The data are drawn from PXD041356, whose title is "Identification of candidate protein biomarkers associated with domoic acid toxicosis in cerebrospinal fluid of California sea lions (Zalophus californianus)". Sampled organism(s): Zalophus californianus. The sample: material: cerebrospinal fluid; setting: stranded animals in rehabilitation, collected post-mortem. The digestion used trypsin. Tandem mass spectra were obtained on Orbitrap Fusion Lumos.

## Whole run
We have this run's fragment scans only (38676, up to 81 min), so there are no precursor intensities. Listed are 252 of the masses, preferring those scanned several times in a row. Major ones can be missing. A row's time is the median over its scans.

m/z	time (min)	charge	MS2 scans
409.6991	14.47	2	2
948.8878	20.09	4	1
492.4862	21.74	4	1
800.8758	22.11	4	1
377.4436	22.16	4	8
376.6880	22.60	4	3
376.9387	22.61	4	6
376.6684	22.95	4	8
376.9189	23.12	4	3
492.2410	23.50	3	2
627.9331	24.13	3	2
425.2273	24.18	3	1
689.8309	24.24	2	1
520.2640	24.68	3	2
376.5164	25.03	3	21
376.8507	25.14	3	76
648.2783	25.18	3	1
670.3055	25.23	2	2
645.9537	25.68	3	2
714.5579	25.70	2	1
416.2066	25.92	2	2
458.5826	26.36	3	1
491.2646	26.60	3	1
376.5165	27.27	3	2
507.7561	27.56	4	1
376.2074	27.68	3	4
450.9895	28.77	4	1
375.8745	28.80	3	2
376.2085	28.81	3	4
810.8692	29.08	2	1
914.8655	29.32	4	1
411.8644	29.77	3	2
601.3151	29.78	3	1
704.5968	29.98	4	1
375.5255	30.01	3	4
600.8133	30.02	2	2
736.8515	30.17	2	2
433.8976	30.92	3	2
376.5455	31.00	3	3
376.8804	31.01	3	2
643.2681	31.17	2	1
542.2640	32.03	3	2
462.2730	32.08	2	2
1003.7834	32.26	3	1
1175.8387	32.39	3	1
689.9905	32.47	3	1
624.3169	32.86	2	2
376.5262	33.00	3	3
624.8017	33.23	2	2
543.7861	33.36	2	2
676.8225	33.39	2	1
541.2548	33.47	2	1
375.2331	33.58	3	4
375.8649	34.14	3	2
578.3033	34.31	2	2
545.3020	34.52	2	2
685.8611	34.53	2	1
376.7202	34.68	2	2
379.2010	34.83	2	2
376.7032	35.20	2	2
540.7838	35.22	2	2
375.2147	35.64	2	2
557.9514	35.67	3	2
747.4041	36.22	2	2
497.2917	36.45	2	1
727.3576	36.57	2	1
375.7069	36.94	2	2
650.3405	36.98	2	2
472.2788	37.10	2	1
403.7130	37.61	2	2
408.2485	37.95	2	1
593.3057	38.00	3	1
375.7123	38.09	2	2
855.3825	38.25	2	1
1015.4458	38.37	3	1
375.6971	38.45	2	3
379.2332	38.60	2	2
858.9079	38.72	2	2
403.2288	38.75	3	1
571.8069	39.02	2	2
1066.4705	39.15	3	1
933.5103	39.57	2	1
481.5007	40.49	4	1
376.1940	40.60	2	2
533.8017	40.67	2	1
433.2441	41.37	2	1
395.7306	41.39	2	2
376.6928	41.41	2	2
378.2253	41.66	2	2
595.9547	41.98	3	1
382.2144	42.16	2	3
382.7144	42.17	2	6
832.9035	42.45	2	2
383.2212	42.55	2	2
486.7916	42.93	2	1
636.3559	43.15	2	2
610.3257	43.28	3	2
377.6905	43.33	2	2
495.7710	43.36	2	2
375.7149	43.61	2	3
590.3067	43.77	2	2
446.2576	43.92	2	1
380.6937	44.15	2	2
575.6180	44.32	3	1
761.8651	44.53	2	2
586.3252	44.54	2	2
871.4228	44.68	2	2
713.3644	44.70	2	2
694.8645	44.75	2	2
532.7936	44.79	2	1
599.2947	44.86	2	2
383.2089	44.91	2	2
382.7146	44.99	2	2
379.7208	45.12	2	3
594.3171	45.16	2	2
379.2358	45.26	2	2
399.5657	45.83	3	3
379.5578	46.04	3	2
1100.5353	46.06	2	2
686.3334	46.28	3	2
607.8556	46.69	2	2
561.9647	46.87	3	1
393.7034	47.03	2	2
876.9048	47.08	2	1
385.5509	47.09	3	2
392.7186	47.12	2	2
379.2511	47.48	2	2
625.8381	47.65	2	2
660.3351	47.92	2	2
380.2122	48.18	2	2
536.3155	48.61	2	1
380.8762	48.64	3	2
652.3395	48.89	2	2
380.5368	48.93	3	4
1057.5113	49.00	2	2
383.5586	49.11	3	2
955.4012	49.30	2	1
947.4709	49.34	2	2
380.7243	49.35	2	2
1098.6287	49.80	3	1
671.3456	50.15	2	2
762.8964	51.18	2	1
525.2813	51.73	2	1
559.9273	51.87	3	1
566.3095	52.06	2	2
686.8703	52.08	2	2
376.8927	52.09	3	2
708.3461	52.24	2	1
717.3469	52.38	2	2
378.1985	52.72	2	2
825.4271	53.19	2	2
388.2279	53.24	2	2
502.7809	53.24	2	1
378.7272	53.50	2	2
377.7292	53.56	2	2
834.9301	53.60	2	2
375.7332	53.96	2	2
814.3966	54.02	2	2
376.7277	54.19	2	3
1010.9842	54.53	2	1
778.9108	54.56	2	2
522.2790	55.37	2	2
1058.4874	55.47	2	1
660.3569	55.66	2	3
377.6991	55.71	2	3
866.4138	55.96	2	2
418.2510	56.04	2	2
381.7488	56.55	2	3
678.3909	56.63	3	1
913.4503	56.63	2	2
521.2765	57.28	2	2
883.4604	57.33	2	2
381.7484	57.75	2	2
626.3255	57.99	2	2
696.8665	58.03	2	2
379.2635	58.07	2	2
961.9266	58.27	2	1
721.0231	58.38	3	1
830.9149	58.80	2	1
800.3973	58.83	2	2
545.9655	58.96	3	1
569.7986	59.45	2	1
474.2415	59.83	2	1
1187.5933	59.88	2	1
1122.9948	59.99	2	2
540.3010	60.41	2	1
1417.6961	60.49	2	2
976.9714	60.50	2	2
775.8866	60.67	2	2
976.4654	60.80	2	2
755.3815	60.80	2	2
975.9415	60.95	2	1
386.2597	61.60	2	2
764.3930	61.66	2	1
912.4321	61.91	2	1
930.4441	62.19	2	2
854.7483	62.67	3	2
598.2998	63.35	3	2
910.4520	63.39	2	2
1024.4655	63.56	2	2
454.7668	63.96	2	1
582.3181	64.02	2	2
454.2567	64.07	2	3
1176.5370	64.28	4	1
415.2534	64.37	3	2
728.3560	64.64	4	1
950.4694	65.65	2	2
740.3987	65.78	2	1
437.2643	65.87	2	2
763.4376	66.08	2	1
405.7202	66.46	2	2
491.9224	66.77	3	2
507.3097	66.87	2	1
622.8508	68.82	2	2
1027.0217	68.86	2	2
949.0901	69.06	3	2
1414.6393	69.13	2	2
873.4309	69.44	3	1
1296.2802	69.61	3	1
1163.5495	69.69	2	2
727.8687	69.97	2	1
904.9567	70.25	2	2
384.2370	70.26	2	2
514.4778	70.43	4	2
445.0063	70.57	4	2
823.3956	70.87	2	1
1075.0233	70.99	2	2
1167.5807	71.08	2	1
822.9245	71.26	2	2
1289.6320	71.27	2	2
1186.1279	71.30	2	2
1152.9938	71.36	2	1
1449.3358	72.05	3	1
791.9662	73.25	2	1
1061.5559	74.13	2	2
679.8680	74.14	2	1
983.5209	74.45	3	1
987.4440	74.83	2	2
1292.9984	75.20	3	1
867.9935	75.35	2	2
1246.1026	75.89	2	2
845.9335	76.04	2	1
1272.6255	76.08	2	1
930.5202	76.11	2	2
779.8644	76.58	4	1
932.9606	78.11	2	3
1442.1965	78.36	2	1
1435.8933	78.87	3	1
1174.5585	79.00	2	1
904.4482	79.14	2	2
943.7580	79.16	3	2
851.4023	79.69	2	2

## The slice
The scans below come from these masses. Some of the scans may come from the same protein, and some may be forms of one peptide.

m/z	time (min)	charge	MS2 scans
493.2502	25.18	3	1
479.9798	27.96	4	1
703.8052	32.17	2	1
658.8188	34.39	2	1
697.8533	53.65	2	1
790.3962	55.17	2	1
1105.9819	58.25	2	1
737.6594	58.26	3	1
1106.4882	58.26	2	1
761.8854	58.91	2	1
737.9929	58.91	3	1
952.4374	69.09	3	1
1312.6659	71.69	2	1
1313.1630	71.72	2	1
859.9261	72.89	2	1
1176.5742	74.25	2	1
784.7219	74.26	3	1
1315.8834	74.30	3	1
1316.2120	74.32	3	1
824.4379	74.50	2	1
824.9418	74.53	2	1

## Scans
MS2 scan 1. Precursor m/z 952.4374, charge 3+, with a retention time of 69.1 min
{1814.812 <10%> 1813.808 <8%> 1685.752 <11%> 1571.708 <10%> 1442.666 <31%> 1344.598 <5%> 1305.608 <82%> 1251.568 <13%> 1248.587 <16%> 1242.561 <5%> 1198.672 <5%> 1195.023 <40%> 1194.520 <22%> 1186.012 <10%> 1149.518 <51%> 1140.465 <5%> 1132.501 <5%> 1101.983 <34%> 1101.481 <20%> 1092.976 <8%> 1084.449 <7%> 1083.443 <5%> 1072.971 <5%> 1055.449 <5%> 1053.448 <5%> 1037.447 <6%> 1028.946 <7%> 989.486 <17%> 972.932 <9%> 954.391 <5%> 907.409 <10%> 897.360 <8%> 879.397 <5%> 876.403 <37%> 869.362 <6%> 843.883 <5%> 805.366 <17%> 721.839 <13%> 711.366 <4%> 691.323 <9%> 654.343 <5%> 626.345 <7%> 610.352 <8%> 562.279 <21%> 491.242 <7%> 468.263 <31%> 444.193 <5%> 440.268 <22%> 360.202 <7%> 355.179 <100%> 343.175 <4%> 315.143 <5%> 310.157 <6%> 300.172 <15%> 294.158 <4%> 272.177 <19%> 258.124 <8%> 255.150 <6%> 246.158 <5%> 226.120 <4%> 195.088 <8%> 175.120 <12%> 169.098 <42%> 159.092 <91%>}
Putative IDs:
1) PAWLWGAEMGANEHGVC[+57.0215]IANEAMNAR (prob. 99%)
From: Secernin-1 (SCRN1, A0A6J2BKY7)
Assigned peaks: {"imm W": 159.092, "b2": 169.098, "y1": 175.120, "int HG": 195.088, "y2": 246.158, "int AW": 258.124, "int WL-CO": 272.177, "int HGV": 294.158, "int WL": 300.172, "y3-NH3": 343.175, "b3": 355.179, "y3": 360.202, "a4": 440.268, "int WGAE": 444.193, "b4": 468.263, "y4": 491.242, "y5": 562.279, "a5": 626.345, "b5": 654.343, "y6": 691.323, "b6": 711.366, "y13++": 721.839, "y7": 805.366, "y8": 876.403, "y17++": 907.409, "y18++": 972.932, "y9": 989.486, "y19-NH3++": 1028.946, "y19++": 1037.447, "y20++": 1072.971, "y21-NH3++": 1092.976, "y21++": 1101.481, "y21++ isotope": 1101.983, "y10-NH3": 1132.501, "y10": 1149.518, "y22-NH3++": 1186.012, "y22++": 1194.520, "y22++ isotope": 1195.023, "y23-NH3++": 1242.561, "y11": 1248.587, "y12": 1305.608, "y13": 1442.666, "y14": 1571.708, "y15": 1685.752, "y17": 1813.808, "y17 isotope": 1814.812}

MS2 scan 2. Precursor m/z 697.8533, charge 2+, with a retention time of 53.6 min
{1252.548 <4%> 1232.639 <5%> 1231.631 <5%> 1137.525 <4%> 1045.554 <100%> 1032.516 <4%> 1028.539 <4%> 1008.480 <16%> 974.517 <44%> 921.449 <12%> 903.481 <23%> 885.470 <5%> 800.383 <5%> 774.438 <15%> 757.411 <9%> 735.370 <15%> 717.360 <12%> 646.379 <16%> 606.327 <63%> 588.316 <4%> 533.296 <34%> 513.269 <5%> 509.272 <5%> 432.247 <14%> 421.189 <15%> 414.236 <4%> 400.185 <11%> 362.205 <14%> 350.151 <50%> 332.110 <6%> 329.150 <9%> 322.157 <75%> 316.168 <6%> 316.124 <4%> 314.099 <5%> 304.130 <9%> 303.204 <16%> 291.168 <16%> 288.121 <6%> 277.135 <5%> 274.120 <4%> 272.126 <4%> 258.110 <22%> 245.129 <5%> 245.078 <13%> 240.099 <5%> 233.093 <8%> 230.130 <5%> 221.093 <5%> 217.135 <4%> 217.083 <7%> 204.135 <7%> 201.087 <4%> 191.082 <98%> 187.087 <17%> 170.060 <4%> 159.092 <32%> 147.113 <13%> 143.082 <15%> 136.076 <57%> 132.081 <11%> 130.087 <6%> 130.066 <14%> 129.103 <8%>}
Putative IDs:
1) YWAAEQITEGVK (prob. 99%)
From: Secernin-1 (SCRN1, A0A6J2BKY7)
Assigned peaks: {"y1-H2O": 129.103, "y1-NH3": 130.087, "imm Y": 136.076, "y1": 147.113, "imm W": 159.092, "int AE": 201.087, "int AAE": 272.126, "int TEG": 288.121, "y3": 303.204, "a2": 322.157, "b2": 350.151, "int AAEQ": 400.185, "y4-H2O": 414.236, "b3": 421.189, "y4": 432.247, "y5": 533.296, "y6": 646.379, "y7-NH3": 757.411, "y7": 774.438, "y8-H2O": 885.470, "y8": 903.481, "y9": 974.517, "y10": 1045.554, "y11": 1231.631, "y11 isotope": 1232.639}
Probable second peptide in the scan: AADESWEPFASGK (2+, m/z 697.82): b2 143.082, y2 204.135, b3 258.110, y3 291.168, y4 362.205, y5 509.272, y6 606.327, y7 735.370, y8 921.449, y9 1008.480, y10 1137.525, y11 1252.548

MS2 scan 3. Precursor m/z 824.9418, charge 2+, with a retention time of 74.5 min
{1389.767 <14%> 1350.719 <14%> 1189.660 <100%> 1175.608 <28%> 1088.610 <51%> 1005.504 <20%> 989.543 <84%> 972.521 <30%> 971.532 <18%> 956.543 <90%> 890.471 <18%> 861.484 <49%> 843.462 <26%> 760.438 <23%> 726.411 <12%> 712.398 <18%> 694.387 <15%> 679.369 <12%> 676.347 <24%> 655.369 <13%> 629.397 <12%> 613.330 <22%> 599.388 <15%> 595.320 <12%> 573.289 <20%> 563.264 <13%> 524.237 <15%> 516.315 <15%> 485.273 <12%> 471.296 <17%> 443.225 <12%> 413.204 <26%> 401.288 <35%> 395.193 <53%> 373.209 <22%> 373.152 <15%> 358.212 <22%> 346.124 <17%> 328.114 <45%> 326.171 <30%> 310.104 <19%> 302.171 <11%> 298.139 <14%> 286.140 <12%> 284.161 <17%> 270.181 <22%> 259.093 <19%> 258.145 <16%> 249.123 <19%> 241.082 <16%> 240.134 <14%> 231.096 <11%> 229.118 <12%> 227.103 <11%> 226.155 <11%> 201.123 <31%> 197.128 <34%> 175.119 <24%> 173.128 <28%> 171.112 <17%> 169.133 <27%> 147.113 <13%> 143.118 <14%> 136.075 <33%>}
Putative IDs:
1) EESITVQTMIDILR at M+1 (prob. 99%)
From: Secernin-1 (SCRN1, A0A6J2BKY7)
Assigned peaks: {"y1": 175.119, "a2": 231.096, "b2-H2O": 241.082, "b2": 259.093, "int SIT-H2O": 284.161, "int SIT": 302.171, "b3-H2O": 328.114, "b3": 346.124, "y3": 401.288, "y4": 516.315, "y5": 629.397, "y6": 760.438, "y7": 861.484, "y8-H2O": 971.532, "y8-NH3": 972.521, "y8": 989.543, "y9": 1088.610, "y10": 1189.660, "y12": 1389.767}

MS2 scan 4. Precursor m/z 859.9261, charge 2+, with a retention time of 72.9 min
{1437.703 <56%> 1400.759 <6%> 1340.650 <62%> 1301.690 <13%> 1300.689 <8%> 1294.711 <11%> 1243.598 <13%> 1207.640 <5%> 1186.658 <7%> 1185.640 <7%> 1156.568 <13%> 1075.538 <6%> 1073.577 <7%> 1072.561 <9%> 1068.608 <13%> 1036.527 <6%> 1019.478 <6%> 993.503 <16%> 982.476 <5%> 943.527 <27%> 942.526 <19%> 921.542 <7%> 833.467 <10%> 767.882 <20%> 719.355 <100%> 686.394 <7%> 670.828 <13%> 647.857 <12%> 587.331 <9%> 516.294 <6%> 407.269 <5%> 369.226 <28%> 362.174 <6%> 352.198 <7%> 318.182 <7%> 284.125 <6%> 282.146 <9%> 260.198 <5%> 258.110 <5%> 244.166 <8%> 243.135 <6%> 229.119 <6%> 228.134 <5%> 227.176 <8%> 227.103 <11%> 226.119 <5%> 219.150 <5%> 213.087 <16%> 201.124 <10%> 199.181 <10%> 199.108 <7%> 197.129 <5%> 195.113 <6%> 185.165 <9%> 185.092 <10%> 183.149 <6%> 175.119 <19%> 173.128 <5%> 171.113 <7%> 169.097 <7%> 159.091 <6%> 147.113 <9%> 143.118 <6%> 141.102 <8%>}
Putative IDs:
1) [+42.0106]-AAPPPSYC[+57.0215]FVAFPPR (prob. 99%)
From: Secernin-1 (SCRN1, A0A6J2BKY7)
Assigned peaks: {"int AP-CO": 141.102, "int VA-CO": 143.118, "int AP": 169.097, "int VA": 171.113, "y1": 175.119, "b2": 185.092, "int PP": 195.113, "b3": 282.146, "int FVA": 318.182, "y3-NH3": 352.198, "y3": 369.226, "y4": 516.294, "y5": 587.331, "y11++": 670.828, "y6": 686.394, "y12++": 719.355, "y13++": 767.882, "y7": 833.467, "y8": 993.503, "y9": 1156.568, "y10": 1243.598, "y11": 1340.650, "y12": 1437.703}

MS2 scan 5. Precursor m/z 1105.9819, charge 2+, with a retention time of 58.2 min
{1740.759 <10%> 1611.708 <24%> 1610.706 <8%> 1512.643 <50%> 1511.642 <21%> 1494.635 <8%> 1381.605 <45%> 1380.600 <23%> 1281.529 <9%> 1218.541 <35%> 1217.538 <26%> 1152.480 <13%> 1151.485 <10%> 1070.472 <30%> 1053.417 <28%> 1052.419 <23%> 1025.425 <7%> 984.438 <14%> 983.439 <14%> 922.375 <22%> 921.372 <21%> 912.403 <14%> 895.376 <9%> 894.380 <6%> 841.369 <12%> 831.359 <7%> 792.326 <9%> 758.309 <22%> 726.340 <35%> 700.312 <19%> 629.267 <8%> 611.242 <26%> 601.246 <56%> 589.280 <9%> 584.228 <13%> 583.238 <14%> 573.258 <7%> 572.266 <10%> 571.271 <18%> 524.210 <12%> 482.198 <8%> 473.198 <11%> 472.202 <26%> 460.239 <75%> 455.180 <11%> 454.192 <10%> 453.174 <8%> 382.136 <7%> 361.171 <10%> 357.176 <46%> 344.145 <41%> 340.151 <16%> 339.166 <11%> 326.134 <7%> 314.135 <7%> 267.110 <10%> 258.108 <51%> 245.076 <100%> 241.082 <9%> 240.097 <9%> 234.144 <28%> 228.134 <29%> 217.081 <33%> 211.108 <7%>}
Putative IDs:
1) DEVQEVMYFSAADHEPESK (prob. 99%)
From: Secernin-1 (SCRN1, A0A6J2BKY7)
Assigned peaks: {"a2": 217.081, "int VQ": 228.134, "y2": 234.144, "int QE-H2O": 240.097, "b2": 245.076, "int QE": 258.108, "int HE": 267.110, "int PES": 314.135, "b3-H2O": 326.134, "int EVQ-H2O": 339.166, "b3": 344.145, "int EVQ": 357.176, "int DHE": 382.136, "int ADHE": 453.174, "b4-H2O": 454.192, "b4-NH3": 455.180, "y4": 460.239, "b4": 472.202, "y5-H2O": 571.271, "b5-H2O": 583.238, "y5": 589.280, "b5": 601.246, "b6": 700.312, "y6": 726.340, "b7": 831.359, "y7": 841.369, "y8-NH3": 895.376, "y8": 912.403, "y9": 983.439, "y9 isotope": 984.438, "y10": 1070.472, "y11": 1217.538, "y11 isotope": 1218.541, "y12": 1380.600, "y13": 1511.642, "y14": 1610.706}

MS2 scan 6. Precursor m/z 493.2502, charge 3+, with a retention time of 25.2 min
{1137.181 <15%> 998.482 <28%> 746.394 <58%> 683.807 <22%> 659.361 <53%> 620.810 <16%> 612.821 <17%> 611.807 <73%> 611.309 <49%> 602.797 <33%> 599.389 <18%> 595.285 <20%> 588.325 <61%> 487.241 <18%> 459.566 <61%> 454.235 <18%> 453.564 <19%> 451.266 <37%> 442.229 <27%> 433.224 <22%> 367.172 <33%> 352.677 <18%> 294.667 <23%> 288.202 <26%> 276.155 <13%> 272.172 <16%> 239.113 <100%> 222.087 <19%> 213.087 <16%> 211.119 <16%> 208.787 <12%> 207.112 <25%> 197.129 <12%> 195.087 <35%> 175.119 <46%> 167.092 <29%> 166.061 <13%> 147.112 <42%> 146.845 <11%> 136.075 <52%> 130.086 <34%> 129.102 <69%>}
Putative IDs:
1) THQLDHSAHYLR (prob. 99%)
From: T-lymphoma invasion and metastasis-inducing protein 1 isoform X1 (TIAM1, A0A6J2C9W3)
Assigned peaks: {"imm Y": 136.075, "y1": 175.119, "a2": 211.119, "b2": 239.113, "y2": 288.202, "y4++": 294.667, "b3": 367.172, "y7-H2O++": 433.224, "y7++": 442.229, "y3": 451.266, "y11+++": 459.566, "parent-H2O+++": 487.241, "y4": 588.325, "b5": 595.285, "y10-H2O++": 611.309, "y10-NH3++": 611.807, "y5": 659.361, "y6": 746.394, "y8": 998.482}

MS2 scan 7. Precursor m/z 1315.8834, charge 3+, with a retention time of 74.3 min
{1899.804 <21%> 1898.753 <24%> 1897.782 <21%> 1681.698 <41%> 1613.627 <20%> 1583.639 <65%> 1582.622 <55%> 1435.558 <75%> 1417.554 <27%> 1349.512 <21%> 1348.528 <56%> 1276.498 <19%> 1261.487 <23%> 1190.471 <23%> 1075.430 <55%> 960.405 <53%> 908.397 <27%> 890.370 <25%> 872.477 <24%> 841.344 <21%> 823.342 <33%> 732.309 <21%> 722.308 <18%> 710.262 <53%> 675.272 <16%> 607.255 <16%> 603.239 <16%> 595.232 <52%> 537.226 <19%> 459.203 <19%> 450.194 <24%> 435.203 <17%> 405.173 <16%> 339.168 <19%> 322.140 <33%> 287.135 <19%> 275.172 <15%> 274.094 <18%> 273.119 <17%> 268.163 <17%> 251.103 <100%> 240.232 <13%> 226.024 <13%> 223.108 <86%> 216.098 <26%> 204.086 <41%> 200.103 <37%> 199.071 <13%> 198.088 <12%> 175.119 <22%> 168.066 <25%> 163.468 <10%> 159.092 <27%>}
Putative IDs:
1) SYAQSQGWWTAEDEFNFSEVFSSADDHLDC[+57.0215]C[+57.0215]AGK at M+1 (prob. 95%)
From: Secernin-1 (SCRN1, A0A6J2BKY7)
Assigned peaks: {"imm W": 159.092, "int QS-H2O": 198.088, "int AQ": 200.103, "int QS": 216.098, "a2": 223.108, "b2": 251.103, "int SQG": 273.119, "y3": 275.172, "int AQS": 287.135, "b3": 322.140, "y4": 435.203, "b4": 450.194, "b5": 537.226, "y5": 595.232, "y6": 710.262, "b7": 722.308, "y7": 823.342, "y15++": 841.344, "b8-H2O": 890.370, "b8": 908.397, "y8": 960.405, "y9": 1075.430, "y10": 1190.471, "y11": 1261.487, "y12": 1348.528, "y13-H2O": 1417.554, "y13": 1435.558, "y14": 1582.622, "y15": 1681.698, "y17": 1897.782}

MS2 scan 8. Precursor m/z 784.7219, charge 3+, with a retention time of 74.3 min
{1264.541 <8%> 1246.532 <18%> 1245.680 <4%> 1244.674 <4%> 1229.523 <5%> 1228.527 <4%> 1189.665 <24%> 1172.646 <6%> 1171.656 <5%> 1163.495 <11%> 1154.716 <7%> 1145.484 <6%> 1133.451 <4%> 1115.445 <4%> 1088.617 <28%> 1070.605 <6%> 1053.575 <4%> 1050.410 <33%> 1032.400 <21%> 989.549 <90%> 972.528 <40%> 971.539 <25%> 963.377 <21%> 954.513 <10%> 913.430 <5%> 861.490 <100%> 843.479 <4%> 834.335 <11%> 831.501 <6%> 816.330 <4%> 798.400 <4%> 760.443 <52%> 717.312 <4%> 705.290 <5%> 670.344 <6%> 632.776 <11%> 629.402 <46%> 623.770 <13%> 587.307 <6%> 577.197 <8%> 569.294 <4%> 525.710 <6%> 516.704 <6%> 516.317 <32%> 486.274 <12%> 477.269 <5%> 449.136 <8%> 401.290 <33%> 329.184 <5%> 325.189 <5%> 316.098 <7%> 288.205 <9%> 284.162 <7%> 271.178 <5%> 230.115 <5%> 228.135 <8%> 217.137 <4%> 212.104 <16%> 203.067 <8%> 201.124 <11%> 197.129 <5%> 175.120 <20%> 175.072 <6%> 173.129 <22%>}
Putative IDs:
1) DSMDQKEESITVQTMIDILR (prob. 99%)
From: Secernin-1 (SCRN1, A0A6J2BKY7)
Assigned peaks: {"int SI-CO": 173.129, "a2": 175.072, "y1": 175.120, "int SI": 201.124, "b2": 203.067, "int QT-H2O": 212.104, "int VQ": 228.135, "int QT": 230.115, "y2-NH3": 271.178, "y2": 288.205, "b3-H2O": 316.098, "int TVQ": 329.184, "y3": 401.290, "b4": 449.136, "y8-H2O++": 486.274, "y4": 516.317, "b9-H2O++": 516.704, "b9++": 525.710, "b5": 577.197, "b11-H2O++": 623.770, "y5": 629.402, "b11++": 632.776, "b6": 705.290, "y6": 760.443, "b7-H2O": 816.330, "b7": 834.335, "y7-H2O": 843.479, "y7": 861.490, "b8": 963.377, "y8-H2O": 971.539, "y8-NH3": 972.528, "y8": 989.549, "b9-H2O": 1032.400, "b9": 1050.410, "y9-H2O": 1070.605, "y9": 1088.617, "b10-H2O": 1145.484, "b10": 1163.495, "y10-H2O": 1171.656, "y10-NH3": 1172.646, "y10": 1189.665, "b11-H2O": 1246.532, "b11": 1264.541}

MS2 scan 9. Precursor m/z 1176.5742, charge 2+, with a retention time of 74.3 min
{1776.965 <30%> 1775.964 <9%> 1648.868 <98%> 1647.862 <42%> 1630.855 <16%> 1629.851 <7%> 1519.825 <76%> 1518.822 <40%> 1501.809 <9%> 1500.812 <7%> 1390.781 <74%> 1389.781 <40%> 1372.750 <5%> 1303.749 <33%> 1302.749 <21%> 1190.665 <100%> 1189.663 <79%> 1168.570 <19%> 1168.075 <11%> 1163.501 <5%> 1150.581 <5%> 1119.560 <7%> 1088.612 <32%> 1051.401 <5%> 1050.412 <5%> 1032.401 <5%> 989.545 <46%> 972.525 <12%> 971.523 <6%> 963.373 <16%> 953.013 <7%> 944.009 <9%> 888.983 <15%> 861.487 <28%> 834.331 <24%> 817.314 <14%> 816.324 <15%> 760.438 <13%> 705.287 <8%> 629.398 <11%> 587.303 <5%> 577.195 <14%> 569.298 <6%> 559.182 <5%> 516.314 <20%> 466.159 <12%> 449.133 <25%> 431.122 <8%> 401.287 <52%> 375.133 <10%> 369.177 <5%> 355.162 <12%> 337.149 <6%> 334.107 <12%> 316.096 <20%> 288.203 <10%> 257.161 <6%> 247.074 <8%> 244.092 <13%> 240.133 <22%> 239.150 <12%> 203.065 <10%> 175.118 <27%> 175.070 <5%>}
Same neutral mass as scan 8, at another charge and at about the same time. Shared peaks include that scan's y3, y4, y5, y6, y7, y8, y9 and y10.
Putative IDs:
1) DSMDQKEESITVQTMIDILR (prob. 99%)
From: Secernin-1 (SCRN1, A0A6J2BKY7)
Assigned peaks: {"a2": 175.070, "y1": 175.118, "b2": 203.065, "int DQ": 244.092, "int MD": 247.074, "int QK": 257.161, "y2": 288.203, "b3-H2O": 316.096, "b3": 334.107, "int MDQ": 375.133, "y3": 401.287, "b4-H2O": 431.122, "b4": 449.133, "y4": 516.314, "b5-H2O": 559.182, "b5": 577.195, "y5": 629.398, "b6": 705.287, "y6": 760.438, "b7-H2O": 816.324, "b7": 834.331, "y7": 861.487, "b8": 963.373, "y8-NH3": 972.525, "y8": 989.545, "b9-H2O": 1032.401, "b9": 1050.412, "y9": 1088.612, "y10": 1189.663, "y10 isotope": 1190.665, "y11": 1302.749, "y11 isotope": 1303.749, "y12-NH3": 1372.750, "y12": 1389.781, "y13-H2O": 1500.812, "y13-H2O isotope": 1501.809, "y13": 1518.822, "y14-H2O": 1629.851, "y14": 1647.862, "y15": 1775.964}

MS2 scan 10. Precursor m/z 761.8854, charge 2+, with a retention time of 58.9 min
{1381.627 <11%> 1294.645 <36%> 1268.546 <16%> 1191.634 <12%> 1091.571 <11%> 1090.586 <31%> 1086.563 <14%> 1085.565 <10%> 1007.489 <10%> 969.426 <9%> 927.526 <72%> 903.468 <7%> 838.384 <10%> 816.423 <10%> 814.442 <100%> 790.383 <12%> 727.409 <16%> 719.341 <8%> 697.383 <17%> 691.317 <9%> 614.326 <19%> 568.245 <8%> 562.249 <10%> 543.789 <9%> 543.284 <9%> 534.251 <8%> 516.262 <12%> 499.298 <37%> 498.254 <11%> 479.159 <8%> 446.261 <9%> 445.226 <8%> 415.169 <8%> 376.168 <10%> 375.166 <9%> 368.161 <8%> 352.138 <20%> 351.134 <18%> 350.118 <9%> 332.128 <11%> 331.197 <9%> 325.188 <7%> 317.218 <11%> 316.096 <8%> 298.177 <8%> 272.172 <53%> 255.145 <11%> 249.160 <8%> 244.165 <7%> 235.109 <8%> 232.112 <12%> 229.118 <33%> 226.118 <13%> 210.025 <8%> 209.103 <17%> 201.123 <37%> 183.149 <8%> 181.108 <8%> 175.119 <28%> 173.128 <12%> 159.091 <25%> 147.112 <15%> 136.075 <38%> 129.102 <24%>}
Putative IDs:
1) VECTYISIDQVPR (prob. 99%)
From: Secernin-1 (SCRN1, A0A6J2BKY7)
Assigned peaks: {"imm Y": 136.075, "y1": 175.119, "a2": 201.123, "b2": 229.118, "y2-NH3": 255.145, "y2": 272.172, "int QVP": 325.188, "b3": 332.128, "b4-H2O": 415.169, "y4": 499.298, "y5": 614.326, "b6-H2O": 691.317, "y6": 727.409, "y7": 814.442, "y8": 927.526, "y9": 1090.586, "y10": 1191.634, "y11": 1294.645}

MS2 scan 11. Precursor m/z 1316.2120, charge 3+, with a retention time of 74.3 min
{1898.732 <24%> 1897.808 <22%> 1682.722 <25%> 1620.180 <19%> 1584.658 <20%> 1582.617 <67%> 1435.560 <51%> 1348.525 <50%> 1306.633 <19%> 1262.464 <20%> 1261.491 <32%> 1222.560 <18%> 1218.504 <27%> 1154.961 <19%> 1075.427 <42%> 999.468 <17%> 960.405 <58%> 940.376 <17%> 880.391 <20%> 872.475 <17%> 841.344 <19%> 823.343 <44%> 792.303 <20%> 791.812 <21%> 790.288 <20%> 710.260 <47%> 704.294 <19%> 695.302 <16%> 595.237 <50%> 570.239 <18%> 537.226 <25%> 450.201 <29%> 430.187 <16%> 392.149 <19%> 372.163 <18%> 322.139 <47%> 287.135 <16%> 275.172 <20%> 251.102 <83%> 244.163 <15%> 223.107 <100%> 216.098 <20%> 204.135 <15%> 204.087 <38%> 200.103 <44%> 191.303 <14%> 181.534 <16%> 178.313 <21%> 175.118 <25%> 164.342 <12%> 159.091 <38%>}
Putative IDs:
1) SYAQSQGWWTAEDEFNFSEVFSSADDHLDC[+57.0215]C[+57.0215]AGK at M+2 (prob. 70%)
2) SYAQSQGWWTAEDEFN[+0.9840]FSEVFSSADDHLDC[+57.0215]C[+57.0215]AGK at M+1 (prob. 15%)
The extra dalton could be deamidation or an isotope peak.
From: Secernin-1 (SCRN1, A0A6J2BKY7)
Assigned peaks for the leading candidate: {"imm W": 159.091, "int AQ": 200.103, "y2": 204.135, "int QS": 216.098, "a2": 223.107, "b2": 251.102, "y3": 275.172, "int AQS": 287.135, "b3": 322.139, "int GWW": 430.187, "b4": 450.201, "b5": 537.226, "y5": 595.237, "b7-H2O": 704.294, "y6": 710.260, "y14++": 791.812, "y7": 823.343, "y15++": 841.344, "y17-H2O++": 940.376, "y8": 960.405, "y9": 1075.427, "y11": 1261.491, "y12": 1348.525, "y13": 1435.560, "y14": 1582.617}

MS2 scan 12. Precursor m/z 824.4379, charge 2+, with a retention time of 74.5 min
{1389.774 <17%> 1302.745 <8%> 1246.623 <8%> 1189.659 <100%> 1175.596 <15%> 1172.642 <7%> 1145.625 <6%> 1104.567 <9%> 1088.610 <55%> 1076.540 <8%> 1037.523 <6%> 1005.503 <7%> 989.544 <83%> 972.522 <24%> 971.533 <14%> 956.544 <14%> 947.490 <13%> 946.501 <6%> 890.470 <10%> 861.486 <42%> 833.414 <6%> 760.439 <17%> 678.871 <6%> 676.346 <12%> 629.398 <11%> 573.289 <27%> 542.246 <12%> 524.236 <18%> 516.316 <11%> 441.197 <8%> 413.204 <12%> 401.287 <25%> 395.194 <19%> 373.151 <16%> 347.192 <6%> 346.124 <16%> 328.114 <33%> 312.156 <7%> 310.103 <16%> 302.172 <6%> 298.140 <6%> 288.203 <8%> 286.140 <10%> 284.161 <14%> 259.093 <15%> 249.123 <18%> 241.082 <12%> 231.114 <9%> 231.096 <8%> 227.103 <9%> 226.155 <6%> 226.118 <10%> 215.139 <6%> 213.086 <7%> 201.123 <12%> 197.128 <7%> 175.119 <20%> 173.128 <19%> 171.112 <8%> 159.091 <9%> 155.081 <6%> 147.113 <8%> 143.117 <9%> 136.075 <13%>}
Relative to scan 9, this peptide measures about 704.27 Da lighter. Shared peaks include scan 9's y5, y6, y7, y8, y9, y10, y11 and y12. Shifted by that mass: scan 9's b8 to 259.093 (b2 here).
Putative IDs:
1) EESITVQTMIDILR (prob. 99%)
From: Secernin-1 (SCRN1, A0A6J2BKY7)
Assigned peaks: {"int SI-CO": 173.128, "y1": 175.119, "int IT-H2O": 197.128, "int SI": 201.123, "int IT": 215.139, "a2": 231.096, "b2-H2O": 241.082, "b2": 259.093, "int SIT-H2O": 284.161, "y2": 288.203, "int SIT": 302.172, "b3-H2O": 328.114, "b3": 346.124, "y3": 401.287, "b4-H2O": 441.197, "y4": 516.316, "b5-H2O": 542.246, "y5": 629.398, "y6": 760.439, "y7": 861.486, "y8-H2O": 971.533, "y8-NH3": 972.522, "y8": 989.544, "y9": 1088.610, "y10-NH3": 1172.642, "y10": 1189.659, "y11": 1302.745, "y12": 1389.774}

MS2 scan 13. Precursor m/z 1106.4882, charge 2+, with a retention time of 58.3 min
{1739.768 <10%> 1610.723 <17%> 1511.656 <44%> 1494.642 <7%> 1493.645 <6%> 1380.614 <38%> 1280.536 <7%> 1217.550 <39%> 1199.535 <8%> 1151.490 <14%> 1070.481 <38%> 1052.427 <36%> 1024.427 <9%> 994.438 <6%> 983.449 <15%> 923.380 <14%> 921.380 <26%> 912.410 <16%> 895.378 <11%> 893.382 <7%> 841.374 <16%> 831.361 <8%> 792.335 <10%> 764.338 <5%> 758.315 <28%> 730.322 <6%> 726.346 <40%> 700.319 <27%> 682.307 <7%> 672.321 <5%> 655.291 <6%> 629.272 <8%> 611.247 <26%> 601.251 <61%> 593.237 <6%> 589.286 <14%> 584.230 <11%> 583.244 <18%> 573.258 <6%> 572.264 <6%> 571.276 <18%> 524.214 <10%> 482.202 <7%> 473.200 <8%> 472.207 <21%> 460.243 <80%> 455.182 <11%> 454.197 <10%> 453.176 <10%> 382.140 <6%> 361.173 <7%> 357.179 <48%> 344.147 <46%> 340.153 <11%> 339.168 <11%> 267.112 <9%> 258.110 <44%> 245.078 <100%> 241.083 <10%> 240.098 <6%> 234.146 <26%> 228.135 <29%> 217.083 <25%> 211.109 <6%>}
Putative IDs:
1) DEVQEVMYFSAADHEPESK at M+1 (prob. 99%)
From: Secernin-1 (SCRN1, A0A6J2BKY7)
Assigned peaks: {"a2": 217.083, "int VQ": 228.135, "y2": 234.146, "int QE-H2O": 240.098, "b2": 245.078, "int QE": 258.110, "int HE": 267.112, "int EVQ-H2O": 339.168, "b3": 344.147, "int EVQ": 357.179, "int DHE": 382.140, "int ADHE": 453.176, "b4-H2O": 454.197, "b4-NH3": 455.182, "y4": 460.243, "b4": 472.207, "y5-H2O": 571.276, "y5-NH3": 572.264, "a5": 573.258, "b5-H2O": 583.244, "y5": 589.286, "b5": 601.251, "a6": 672.321, "b6-H2O": 682.307, "b6": 700.319, "y6": 726.346, "b7": 831.361, "y7": 841.374, "y8-NH3": 895.378, "y8": 912.410, "y9": 983.449, "b18-NH3++": 1024.427, "y10": 1070.481, "y11-H2O": 1199.535, "y11": 1217.550, "y12": 1380.614, "y13-H2O": 1493.645, "y13-NH3": 1494.642, "y13": 1511.656, "y14": 1610.723, "y15": 1739.768}

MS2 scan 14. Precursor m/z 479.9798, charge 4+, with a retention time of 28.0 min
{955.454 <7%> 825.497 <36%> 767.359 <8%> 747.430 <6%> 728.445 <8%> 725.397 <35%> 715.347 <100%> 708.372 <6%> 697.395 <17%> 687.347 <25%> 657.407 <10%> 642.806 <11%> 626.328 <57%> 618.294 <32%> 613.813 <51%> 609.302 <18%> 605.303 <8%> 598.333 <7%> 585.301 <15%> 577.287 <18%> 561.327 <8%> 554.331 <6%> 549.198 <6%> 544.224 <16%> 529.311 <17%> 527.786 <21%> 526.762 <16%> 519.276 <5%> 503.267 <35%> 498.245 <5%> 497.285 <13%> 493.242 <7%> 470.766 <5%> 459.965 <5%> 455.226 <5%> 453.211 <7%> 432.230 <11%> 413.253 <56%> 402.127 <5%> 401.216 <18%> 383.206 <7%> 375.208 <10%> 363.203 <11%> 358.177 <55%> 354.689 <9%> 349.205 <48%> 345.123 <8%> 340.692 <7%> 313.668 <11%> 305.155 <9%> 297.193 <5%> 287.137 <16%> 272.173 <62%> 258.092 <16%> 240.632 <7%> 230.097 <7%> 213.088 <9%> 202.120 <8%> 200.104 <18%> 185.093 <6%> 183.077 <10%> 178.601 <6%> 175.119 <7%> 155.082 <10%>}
Putative IDs:
1) AQSPC[+57.0215]FGDNDPAKKEPR (prob. 99%)
From: Secernin-1 (SCRN1, A0A6J2BKY7)
Assigned peaks: {"y1": 175.119, "b2-NH3": 183.077, "b2": 200.104, "y2": 272.173, "b3": 287.137, "int PAK": 297.193, "int SPC[+57.0215]": 345.123, "y3-H2O": 383.206, "y3": 401.216, "int GDND": 402.127, "y7++": 413.253, "y8++": 470.766, "y9-NH3++": 519.276, "y9++": 527.786, "y4": 529.311, "b5": 544.224, "int PAKKE": 554.331, "y10++": 585.301, "y11-NH3++": 605.303, "y11++": 613.813, "y5": 657.407, "y12++": 687.347, "y6": 728.445, "y13++": 767.359, "y7": 825.497}
Probable second peptide in the scan: KRPDEVPDAGPMK (3+, m/z 480.58): y3 375.208, y4 432.230, b4 497.285, y5 503.267, y6 618.294, b5 626.328, y7 715.347, b6 725.397

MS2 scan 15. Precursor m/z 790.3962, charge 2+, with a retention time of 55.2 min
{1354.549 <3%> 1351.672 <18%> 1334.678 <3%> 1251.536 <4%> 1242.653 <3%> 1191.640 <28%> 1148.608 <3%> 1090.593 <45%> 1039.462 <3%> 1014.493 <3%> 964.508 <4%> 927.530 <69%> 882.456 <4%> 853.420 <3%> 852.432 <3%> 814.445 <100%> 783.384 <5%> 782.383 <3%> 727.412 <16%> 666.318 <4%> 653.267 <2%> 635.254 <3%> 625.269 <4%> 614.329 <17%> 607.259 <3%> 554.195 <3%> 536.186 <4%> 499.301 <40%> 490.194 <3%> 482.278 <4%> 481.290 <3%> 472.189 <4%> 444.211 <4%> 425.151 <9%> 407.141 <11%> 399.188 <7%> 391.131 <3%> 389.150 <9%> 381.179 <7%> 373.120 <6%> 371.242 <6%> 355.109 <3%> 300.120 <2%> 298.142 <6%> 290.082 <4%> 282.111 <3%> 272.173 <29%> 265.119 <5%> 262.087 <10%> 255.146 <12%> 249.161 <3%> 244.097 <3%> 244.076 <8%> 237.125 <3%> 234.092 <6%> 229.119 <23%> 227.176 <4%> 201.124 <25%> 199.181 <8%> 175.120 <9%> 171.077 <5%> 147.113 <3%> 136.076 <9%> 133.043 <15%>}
Relative to scan 10, the neutral mass is about 57.02 Da heavier. The peaks in common include that scan's y2, y4, y5, y6, y7, y8, y9 and y10. Moved by the same mass: that scan's b3 to 389.150, y11 to 1351.672.
Putative IDs:
1) VEC[+57.0215]TYISIDQVPR (prob. 99%)
From: Secernin-1 (SCRN1, A0A6J2BKY7)
Assigned peaks: {"imm C(cam)": 133.043, "imm Y": 136.076, "y1": 175.120, "a2": 201.124, "b2": 229.119, "int C[+57.0215]T-CO": 234.092, "int TY-CO": 237.125, "int C[+57.0215]T-H2O": 244.076, "y2-NH3": 255.146, "int C[+57.0215]T": 262.087, "int TY": 265.119, "y2": 272.173, "int EC[+57.0215]": 290.082, "y3": 371.242, "int EC[+57.0215]T-H2O": 373.120, "b3": 389.150, "int EC[+57.0215]T": 391.131, "int C[+57.0215]TY-H2O": 407.141, "int C[+57.0215]TY": 425.151, "int SIDQ": 444.211, "b4-H2O": 472.189, "y4-H2O": 481.290, "y4-NH3": 482.278, "b4": 490.194, "y4": 499.301, "int EC[+57.0215]TY": 554.195, "y5": 614.329, "a5": 625.269, "b5-H2O": 635.254, "b5": 653.267, "y6": 727.412, "y7": 814.445, "y8": 927.530, "y9": 1090.593, "y10": 1191.640, "y11": 1351.672}

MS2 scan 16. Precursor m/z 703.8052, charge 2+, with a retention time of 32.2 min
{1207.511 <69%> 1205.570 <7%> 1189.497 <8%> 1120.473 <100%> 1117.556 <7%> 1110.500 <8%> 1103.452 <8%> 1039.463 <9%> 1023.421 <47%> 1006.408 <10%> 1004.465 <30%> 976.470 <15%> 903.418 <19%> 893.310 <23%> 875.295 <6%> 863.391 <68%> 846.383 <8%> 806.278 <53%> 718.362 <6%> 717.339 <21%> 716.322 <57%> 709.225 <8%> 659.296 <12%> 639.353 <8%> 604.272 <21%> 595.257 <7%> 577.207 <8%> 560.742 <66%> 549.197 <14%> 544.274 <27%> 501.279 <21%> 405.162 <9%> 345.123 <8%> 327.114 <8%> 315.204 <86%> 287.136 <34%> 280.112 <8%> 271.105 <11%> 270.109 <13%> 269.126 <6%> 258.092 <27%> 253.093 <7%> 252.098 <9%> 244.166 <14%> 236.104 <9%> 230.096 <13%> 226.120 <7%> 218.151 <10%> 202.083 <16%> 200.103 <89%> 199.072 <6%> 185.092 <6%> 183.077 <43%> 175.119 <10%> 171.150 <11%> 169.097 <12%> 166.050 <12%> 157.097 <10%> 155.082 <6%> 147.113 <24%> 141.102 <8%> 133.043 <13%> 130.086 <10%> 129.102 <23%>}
Relative to scan 14, the neutral mass is about 510.29 Da lighter. Shared peaks include that scan's b2 and b3. Moved by the same mass: scan 14's y5 to 147.113 (y1 here), y6 to 218.151 (y2 here), y7 to 315.204 (y3 here).
Putative IDs:
1) AQSPC[+57.0215]FGDNDPAK (prob. 99%)
From: Secernin-1 (SCRN1, A0A6J2BKY7)
Assigned peaks: {"y1-H2O": 129.102, "y1-NH3": 130.086, "imm C(cam)": 133.043, "int PA-CO": 141.102, "y1": 147.113, "int SP-CO": 157.097, "int PA": 169.097, "b2-NH3": 183.077, "int SP": 185.092, "b2": 200.103, "y2": 218.151, "int PC[+57.0215]-CO": 230.096, "int PC[+57.0215]": 258.092, "b3-H2O": 269.126, "b3-NH3": 270.109, "b3": 287.136, "y3": 315.204, "int SPC[+57.0215]-H2O": 327.114, "int SPC[+57.0215]": 345.123, "int PC[+57.0215]F": 405.162, "y5": 544.274, "y10++": 560.742, "int PC[+57.0215]FGD": 577.207, "y11-H2O++": 595.257, "y6": 659.296, "y7": 716.322, "y8": 863.391, "y9": 1023.421, "y10-NH3": 1103.452, "y10": 1120.473, "y11-H2O": 1189.497, "y11": 1207.511}

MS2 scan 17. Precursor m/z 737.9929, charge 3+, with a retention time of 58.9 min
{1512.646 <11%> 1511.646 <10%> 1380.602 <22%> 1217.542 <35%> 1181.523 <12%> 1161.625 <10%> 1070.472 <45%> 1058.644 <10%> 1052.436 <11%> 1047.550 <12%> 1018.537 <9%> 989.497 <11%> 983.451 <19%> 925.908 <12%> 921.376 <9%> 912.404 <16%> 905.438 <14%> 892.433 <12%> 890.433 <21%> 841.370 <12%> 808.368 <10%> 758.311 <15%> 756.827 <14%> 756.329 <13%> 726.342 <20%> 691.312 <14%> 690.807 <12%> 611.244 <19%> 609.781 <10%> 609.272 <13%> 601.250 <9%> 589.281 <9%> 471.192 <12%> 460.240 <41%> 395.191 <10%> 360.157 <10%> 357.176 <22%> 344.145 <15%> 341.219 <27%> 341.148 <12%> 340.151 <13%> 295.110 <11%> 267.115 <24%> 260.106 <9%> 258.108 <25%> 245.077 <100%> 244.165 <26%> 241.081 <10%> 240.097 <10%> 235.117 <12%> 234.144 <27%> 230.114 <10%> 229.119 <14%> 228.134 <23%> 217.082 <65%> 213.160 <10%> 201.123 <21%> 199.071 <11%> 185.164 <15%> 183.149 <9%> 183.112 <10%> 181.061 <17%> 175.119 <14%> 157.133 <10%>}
Putative IDs:
1) DEVQEVMYFSAADHEPESK at M+1 (prob. 99%)
From: Secernin-1 (SCRN1, A0A6J2BKY7)
Assigned peaks: {"int EV-CO": 201.123, "a2": 217.082, "int VQ": 228.134, "int EV": 229.119, "int SAA": 230.114, "y2": 234.144, "int QE-H2O": 240.097, "b2": 245.077, "int QE": 258.108, "int MY-CO": 267.115, "int MY": 295.110, "b3": 344.145, "int EVQ": 357.176, "int EVM": 360.157, "y4": 460.240, "y5": 589.281, "b5": 601.250, "y11++": 609.272, "y12++": 690.807, "y12++ isotope": 691.312, "y6": 726.342, "y13++": 756.329, "y13++ isotope": 756.827, "y7": 841.370, "y8": 912.404, "y9": 983.451, "y10": 1070.472, "y11": 1217.542, "y12": 1380.602, "y13": 1511.646, "y13 isotope": 1512.646}

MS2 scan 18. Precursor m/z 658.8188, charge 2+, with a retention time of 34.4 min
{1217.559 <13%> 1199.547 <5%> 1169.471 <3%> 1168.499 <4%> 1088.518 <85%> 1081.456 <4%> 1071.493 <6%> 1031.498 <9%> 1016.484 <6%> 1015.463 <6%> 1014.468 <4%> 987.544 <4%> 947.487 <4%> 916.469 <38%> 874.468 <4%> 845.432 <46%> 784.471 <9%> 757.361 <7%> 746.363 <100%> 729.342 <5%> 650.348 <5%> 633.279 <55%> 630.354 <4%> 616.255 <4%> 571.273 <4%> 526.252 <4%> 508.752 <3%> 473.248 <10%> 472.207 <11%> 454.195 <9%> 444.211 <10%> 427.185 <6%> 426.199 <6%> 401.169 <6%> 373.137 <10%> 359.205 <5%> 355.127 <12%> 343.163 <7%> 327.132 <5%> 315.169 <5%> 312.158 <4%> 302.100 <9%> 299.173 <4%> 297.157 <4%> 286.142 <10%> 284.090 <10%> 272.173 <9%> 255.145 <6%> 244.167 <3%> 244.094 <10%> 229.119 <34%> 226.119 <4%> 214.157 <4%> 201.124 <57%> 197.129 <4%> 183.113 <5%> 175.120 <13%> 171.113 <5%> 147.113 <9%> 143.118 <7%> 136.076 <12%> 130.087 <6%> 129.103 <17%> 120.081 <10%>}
Putative IDs:
1) VEGDAVIC[+57.0215]NSPR (prob. 99%)
From: Plexin-B2 (PLXNB2, A0A6J2D338)
Assigned peaks: {"int AV-CO": 143.118, "int AV": 171.113, "y1": 175.120, "a2": 201.124, "b2": 229.119, "int GDA": 244.094, "y2-NH3": 255.145, "y2": 272.173, "int EGD-H2O": 284.090, "b3": 286.142, "int EGD": 302.100, "int GDAV": 343.163, "y3": 359.205, "int EGDA": 373.137, "b4": 401.169, "a5": 444.211, "b5-H2O": 454.195, "b5": 472.207, "y4": 473.248, "b6": 571.273, "y5-NH3": 616.255, "y5": 633.279, "y6-NH3": 729.342, "y6": 746.363, "y7": 845.432, "y8": 916.469, "y9-NH3": 1014.468, "y9": 1031.498, "y10-NH3": 1071.493, "y10": 1088.518, "y11-H2O": 1199.547, "y11": 1217.559}

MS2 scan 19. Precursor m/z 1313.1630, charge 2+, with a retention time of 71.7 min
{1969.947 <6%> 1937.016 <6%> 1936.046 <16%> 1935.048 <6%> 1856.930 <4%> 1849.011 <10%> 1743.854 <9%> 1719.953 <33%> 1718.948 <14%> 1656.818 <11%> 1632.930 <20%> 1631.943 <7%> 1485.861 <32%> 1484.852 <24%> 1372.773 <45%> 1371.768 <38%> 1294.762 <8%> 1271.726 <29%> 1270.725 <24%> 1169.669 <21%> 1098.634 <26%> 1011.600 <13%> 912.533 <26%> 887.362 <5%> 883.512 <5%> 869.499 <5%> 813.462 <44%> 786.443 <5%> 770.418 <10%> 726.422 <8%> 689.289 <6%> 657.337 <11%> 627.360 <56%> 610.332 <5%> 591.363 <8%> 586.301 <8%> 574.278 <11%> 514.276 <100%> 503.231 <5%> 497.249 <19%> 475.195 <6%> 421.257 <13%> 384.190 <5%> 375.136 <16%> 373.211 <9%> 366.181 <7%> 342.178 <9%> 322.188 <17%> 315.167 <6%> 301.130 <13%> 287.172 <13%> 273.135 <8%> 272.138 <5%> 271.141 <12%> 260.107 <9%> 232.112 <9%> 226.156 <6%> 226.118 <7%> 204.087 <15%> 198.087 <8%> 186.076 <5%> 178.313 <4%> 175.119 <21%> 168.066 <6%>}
Putative IDs:
1) ASGVC[+57.0215]VDSESFLTTASVVSVLPQNR at M+2 (prob. 99%)
From: Secernin-1 (SCRN1, A0A6J2BKY7)
Assigned peaks: {"y1": 175.119, "b3-H2O": 198.087, "int PQ": 226.118, "int VC[+57.0215]-CO": 232.112, "int VC[+57.0215]": 260.107, "y2-NH3": 272.138, "a4": 287.172, "b4": 315.167, "int SVVS": 373.211, "int C[+57.0215]VD": 375.136, "b5": 475.195, "y4-NH3": 497.249, "y4": 514.276, "b6": 574.278, "y5-NH3": 610.332, "y5": 627.360, "b7": 689.289, "y6": 726.422, "y7": 813.462, "b9-H2O": 887.362, "y8": 912.533, "y9": 1011.600, "y10": 1098.634, "y11": 1169.669, "y12": 1270.725, "y12 isotope": 1271.726, "y13": 1371.768, "y13 isotope": 1372.773, "y14": 1484.852, "y14 isotope": 1485.861, "y15": 1631.943, "y16": 1718.948, "y16 isotope": 1719.953, "y18": 1935.048, "y18 isotope": 1936.046}

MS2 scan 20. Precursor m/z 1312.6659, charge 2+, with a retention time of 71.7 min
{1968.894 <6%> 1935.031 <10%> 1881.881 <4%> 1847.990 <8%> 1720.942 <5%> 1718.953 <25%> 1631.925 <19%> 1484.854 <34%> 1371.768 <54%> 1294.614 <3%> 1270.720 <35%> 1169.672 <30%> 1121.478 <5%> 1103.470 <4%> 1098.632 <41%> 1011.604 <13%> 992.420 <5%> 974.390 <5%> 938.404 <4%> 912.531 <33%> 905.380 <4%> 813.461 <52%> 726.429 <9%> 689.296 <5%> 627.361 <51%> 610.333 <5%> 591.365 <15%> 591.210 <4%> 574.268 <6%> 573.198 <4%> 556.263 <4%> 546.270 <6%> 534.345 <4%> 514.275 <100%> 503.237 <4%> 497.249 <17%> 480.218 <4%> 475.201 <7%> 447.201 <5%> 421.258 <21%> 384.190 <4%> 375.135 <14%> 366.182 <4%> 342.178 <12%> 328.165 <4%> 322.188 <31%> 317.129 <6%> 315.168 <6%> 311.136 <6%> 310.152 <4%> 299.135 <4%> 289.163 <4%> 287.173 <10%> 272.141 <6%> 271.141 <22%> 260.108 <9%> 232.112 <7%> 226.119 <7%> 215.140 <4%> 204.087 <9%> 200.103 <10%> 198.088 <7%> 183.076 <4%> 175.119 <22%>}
Putative IDs:
1) ASGVC[+57.0215]VDSESFLTTASVVSVLPQNR at M+1 (prob. 99%)
From: Secernin-1 (SCRN1, A0A6J2BKY7)
Assigned peaks: {"y1": 175.119, "b3-H2O": 198.088, "int LT": 215.140, "int PQ": 226.119, "int VC[+57.0215]-CO": 232.112, "int VC[+57.0215]": 260.108, "a4": 287.173, "y2": 289.163, "b4": 315.168, "int GVC[+57.0215]": 317.129, "int C[+57.0215]VD": 375.135, "b5": 475.201, "y4-NH3": 497.249, "y4": 514.275, "a6": 546.270, "b6-H2O": 556.263, "b6": 574.268, "y5-NH3": 610.333, "y5": 627.361, "b7": 689.296, "y6": 726.429, "y7": 813.461, "b9": 905.380, "y8": 912.531, "b10-H2O": 974.390, "y9": 1011.604, "y10": 1098.632, "y11": 1169.672, "y12": 1270.720, "y13": 1371.768, "y14": 1484.854, "y15": 1631.925, "y16": 1718.953, "y17": 1847.990, "y18": 1935.031}

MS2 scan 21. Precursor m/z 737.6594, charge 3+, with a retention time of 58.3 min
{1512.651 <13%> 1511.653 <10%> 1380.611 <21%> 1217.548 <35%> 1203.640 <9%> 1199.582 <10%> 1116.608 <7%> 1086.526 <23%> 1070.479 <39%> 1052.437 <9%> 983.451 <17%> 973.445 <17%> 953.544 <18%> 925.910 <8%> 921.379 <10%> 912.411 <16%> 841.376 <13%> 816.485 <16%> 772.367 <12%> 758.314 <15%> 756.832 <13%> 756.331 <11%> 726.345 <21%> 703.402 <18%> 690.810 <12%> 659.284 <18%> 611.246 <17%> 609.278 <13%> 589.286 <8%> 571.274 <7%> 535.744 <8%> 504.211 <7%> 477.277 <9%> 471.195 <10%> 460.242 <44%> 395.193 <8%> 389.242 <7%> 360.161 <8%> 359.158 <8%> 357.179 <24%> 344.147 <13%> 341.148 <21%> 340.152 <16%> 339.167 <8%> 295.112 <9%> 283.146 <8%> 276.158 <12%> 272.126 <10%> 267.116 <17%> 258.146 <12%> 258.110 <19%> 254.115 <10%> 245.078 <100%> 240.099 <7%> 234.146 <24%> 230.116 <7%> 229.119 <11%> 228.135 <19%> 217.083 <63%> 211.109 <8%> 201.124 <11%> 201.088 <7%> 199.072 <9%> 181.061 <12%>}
Same neutral mass as scan 5, in a different charge state and at about the same time. Shared peaks include scan 5's y6, y7, y8, y9, y10, y11, y12 and y13.
Putative IDs:
1) DEVQEVMYFSAADHEPESK (prob. 99%)
From: Secernin-1 (SCRN1, A0A6J2BKY7)
Assigned peaks: {"int EV-CO": 201.124, "int EV-H2O": 211.109, "a2": 217.083, "int VQ": 228.135, "int EV": 229.119, "int SAA": 230.116, "y2": 234.146, "int QE-H2O": 240.099, "b2": 245.078, "int QE": 258.110, "int MY-CO": 267.116, "int MY": 295.112, "int EVQ-H2O": 339.167, "b3": 344.147, "int EVQ": 357.179, "int EVM": 360.161, "y4": 460.242, "y10++": 535.744, "y5-H2O": 571.274, "y5": 589.286, "y11++": 609.278, "y12++": 690.810, "y6": 726.345, "y13++": 756.331, "y13++ isotope": 756.832, "y7": 841.376, "y8": 912.411, "y16-NH3++": 925.910, "y9": 983.451, "y10": 1070.479, "y11": 1217.548, "y12": 1380.611, "y13": 1511.653, "y13 isotope": 1512.651}

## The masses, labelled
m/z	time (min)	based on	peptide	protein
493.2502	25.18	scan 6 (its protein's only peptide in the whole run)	THQLDHSAHYLR	TIAM1 (rests on one peptide)
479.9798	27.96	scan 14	AQSPC[+57.0215]FGDNDPAKKEPR	SCRN1
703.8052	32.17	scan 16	AQSPC[+57.0215]FGDNDPAK	SCRN1
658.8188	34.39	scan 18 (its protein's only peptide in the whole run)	VEGDAVIC[+57.0215]NSPR	PLXNB2 (rests on one peptide)
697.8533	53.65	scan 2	YWAAEQITEGVK	SCRN1
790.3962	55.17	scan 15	VEC[+57.0215]TYISIDQVPR	SCRN1
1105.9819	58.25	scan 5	DEVQEVMYFSAADHEPESK	SCRN1
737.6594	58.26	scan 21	DEVQEVMYFSAADHEPESK	SCRN1
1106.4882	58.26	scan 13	DEVQEVMYFSAADHEPESK at M+1	SCRN1
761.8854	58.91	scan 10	VECTYISIDQVPR	SCRN1
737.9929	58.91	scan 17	DEVQEVMYFSAADHEPESK at M+1	SCRN1
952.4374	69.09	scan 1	PAWLWGAEMGANEHGVC[+57.0215]IANEAMNAR	SCRN1
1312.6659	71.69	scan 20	ASGVC[+57.0215]VDSESFLTTASVVSVLPQNR at M+1	SCRN1
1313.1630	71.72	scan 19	ASGVC[+57.0215]VDSESFLTTASVVSVLPQNR at M+2	SCRN1
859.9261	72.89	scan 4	[+42.0106]-AAPPPSYC[+57.0215]FVAFPPR	SCRN1
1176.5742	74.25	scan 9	DSMDQKEESITVQTMIDILR	SCRN1
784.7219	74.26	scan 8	DSMDQKEESITVQTMIDILR	SCRN1
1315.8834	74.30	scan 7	SYAQSQGWWTAEDEFNFSEVFSSADDHLDC[+57.0215]C[+57.0215]AGK at M+1	SCRN1
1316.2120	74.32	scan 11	SYAQSQGWWTAEDEFNFSEVFSSADDHLDC[+57.0215]C[+57.0215]AGK at M+2 (uncertain)	SCRN1
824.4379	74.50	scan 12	EESITVQTMIDILR	SCRN1
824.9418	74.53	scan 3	EESITVQTMIDILR at M+1	SCRN1

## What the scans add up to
- Scans 1, 2, 3, 4, 5, 7, 8, 9, 10, 11, 12, 13, 14, 15, 16, 17, 19, 20 and 21: 11 peptides of Secernin-1 (SCRN1, A0A6J2BKY7). These scans cover residues 2-16, 33-64, 73-98, 174-185, 206-259, 262-286 and 320-336 of its 414 residues.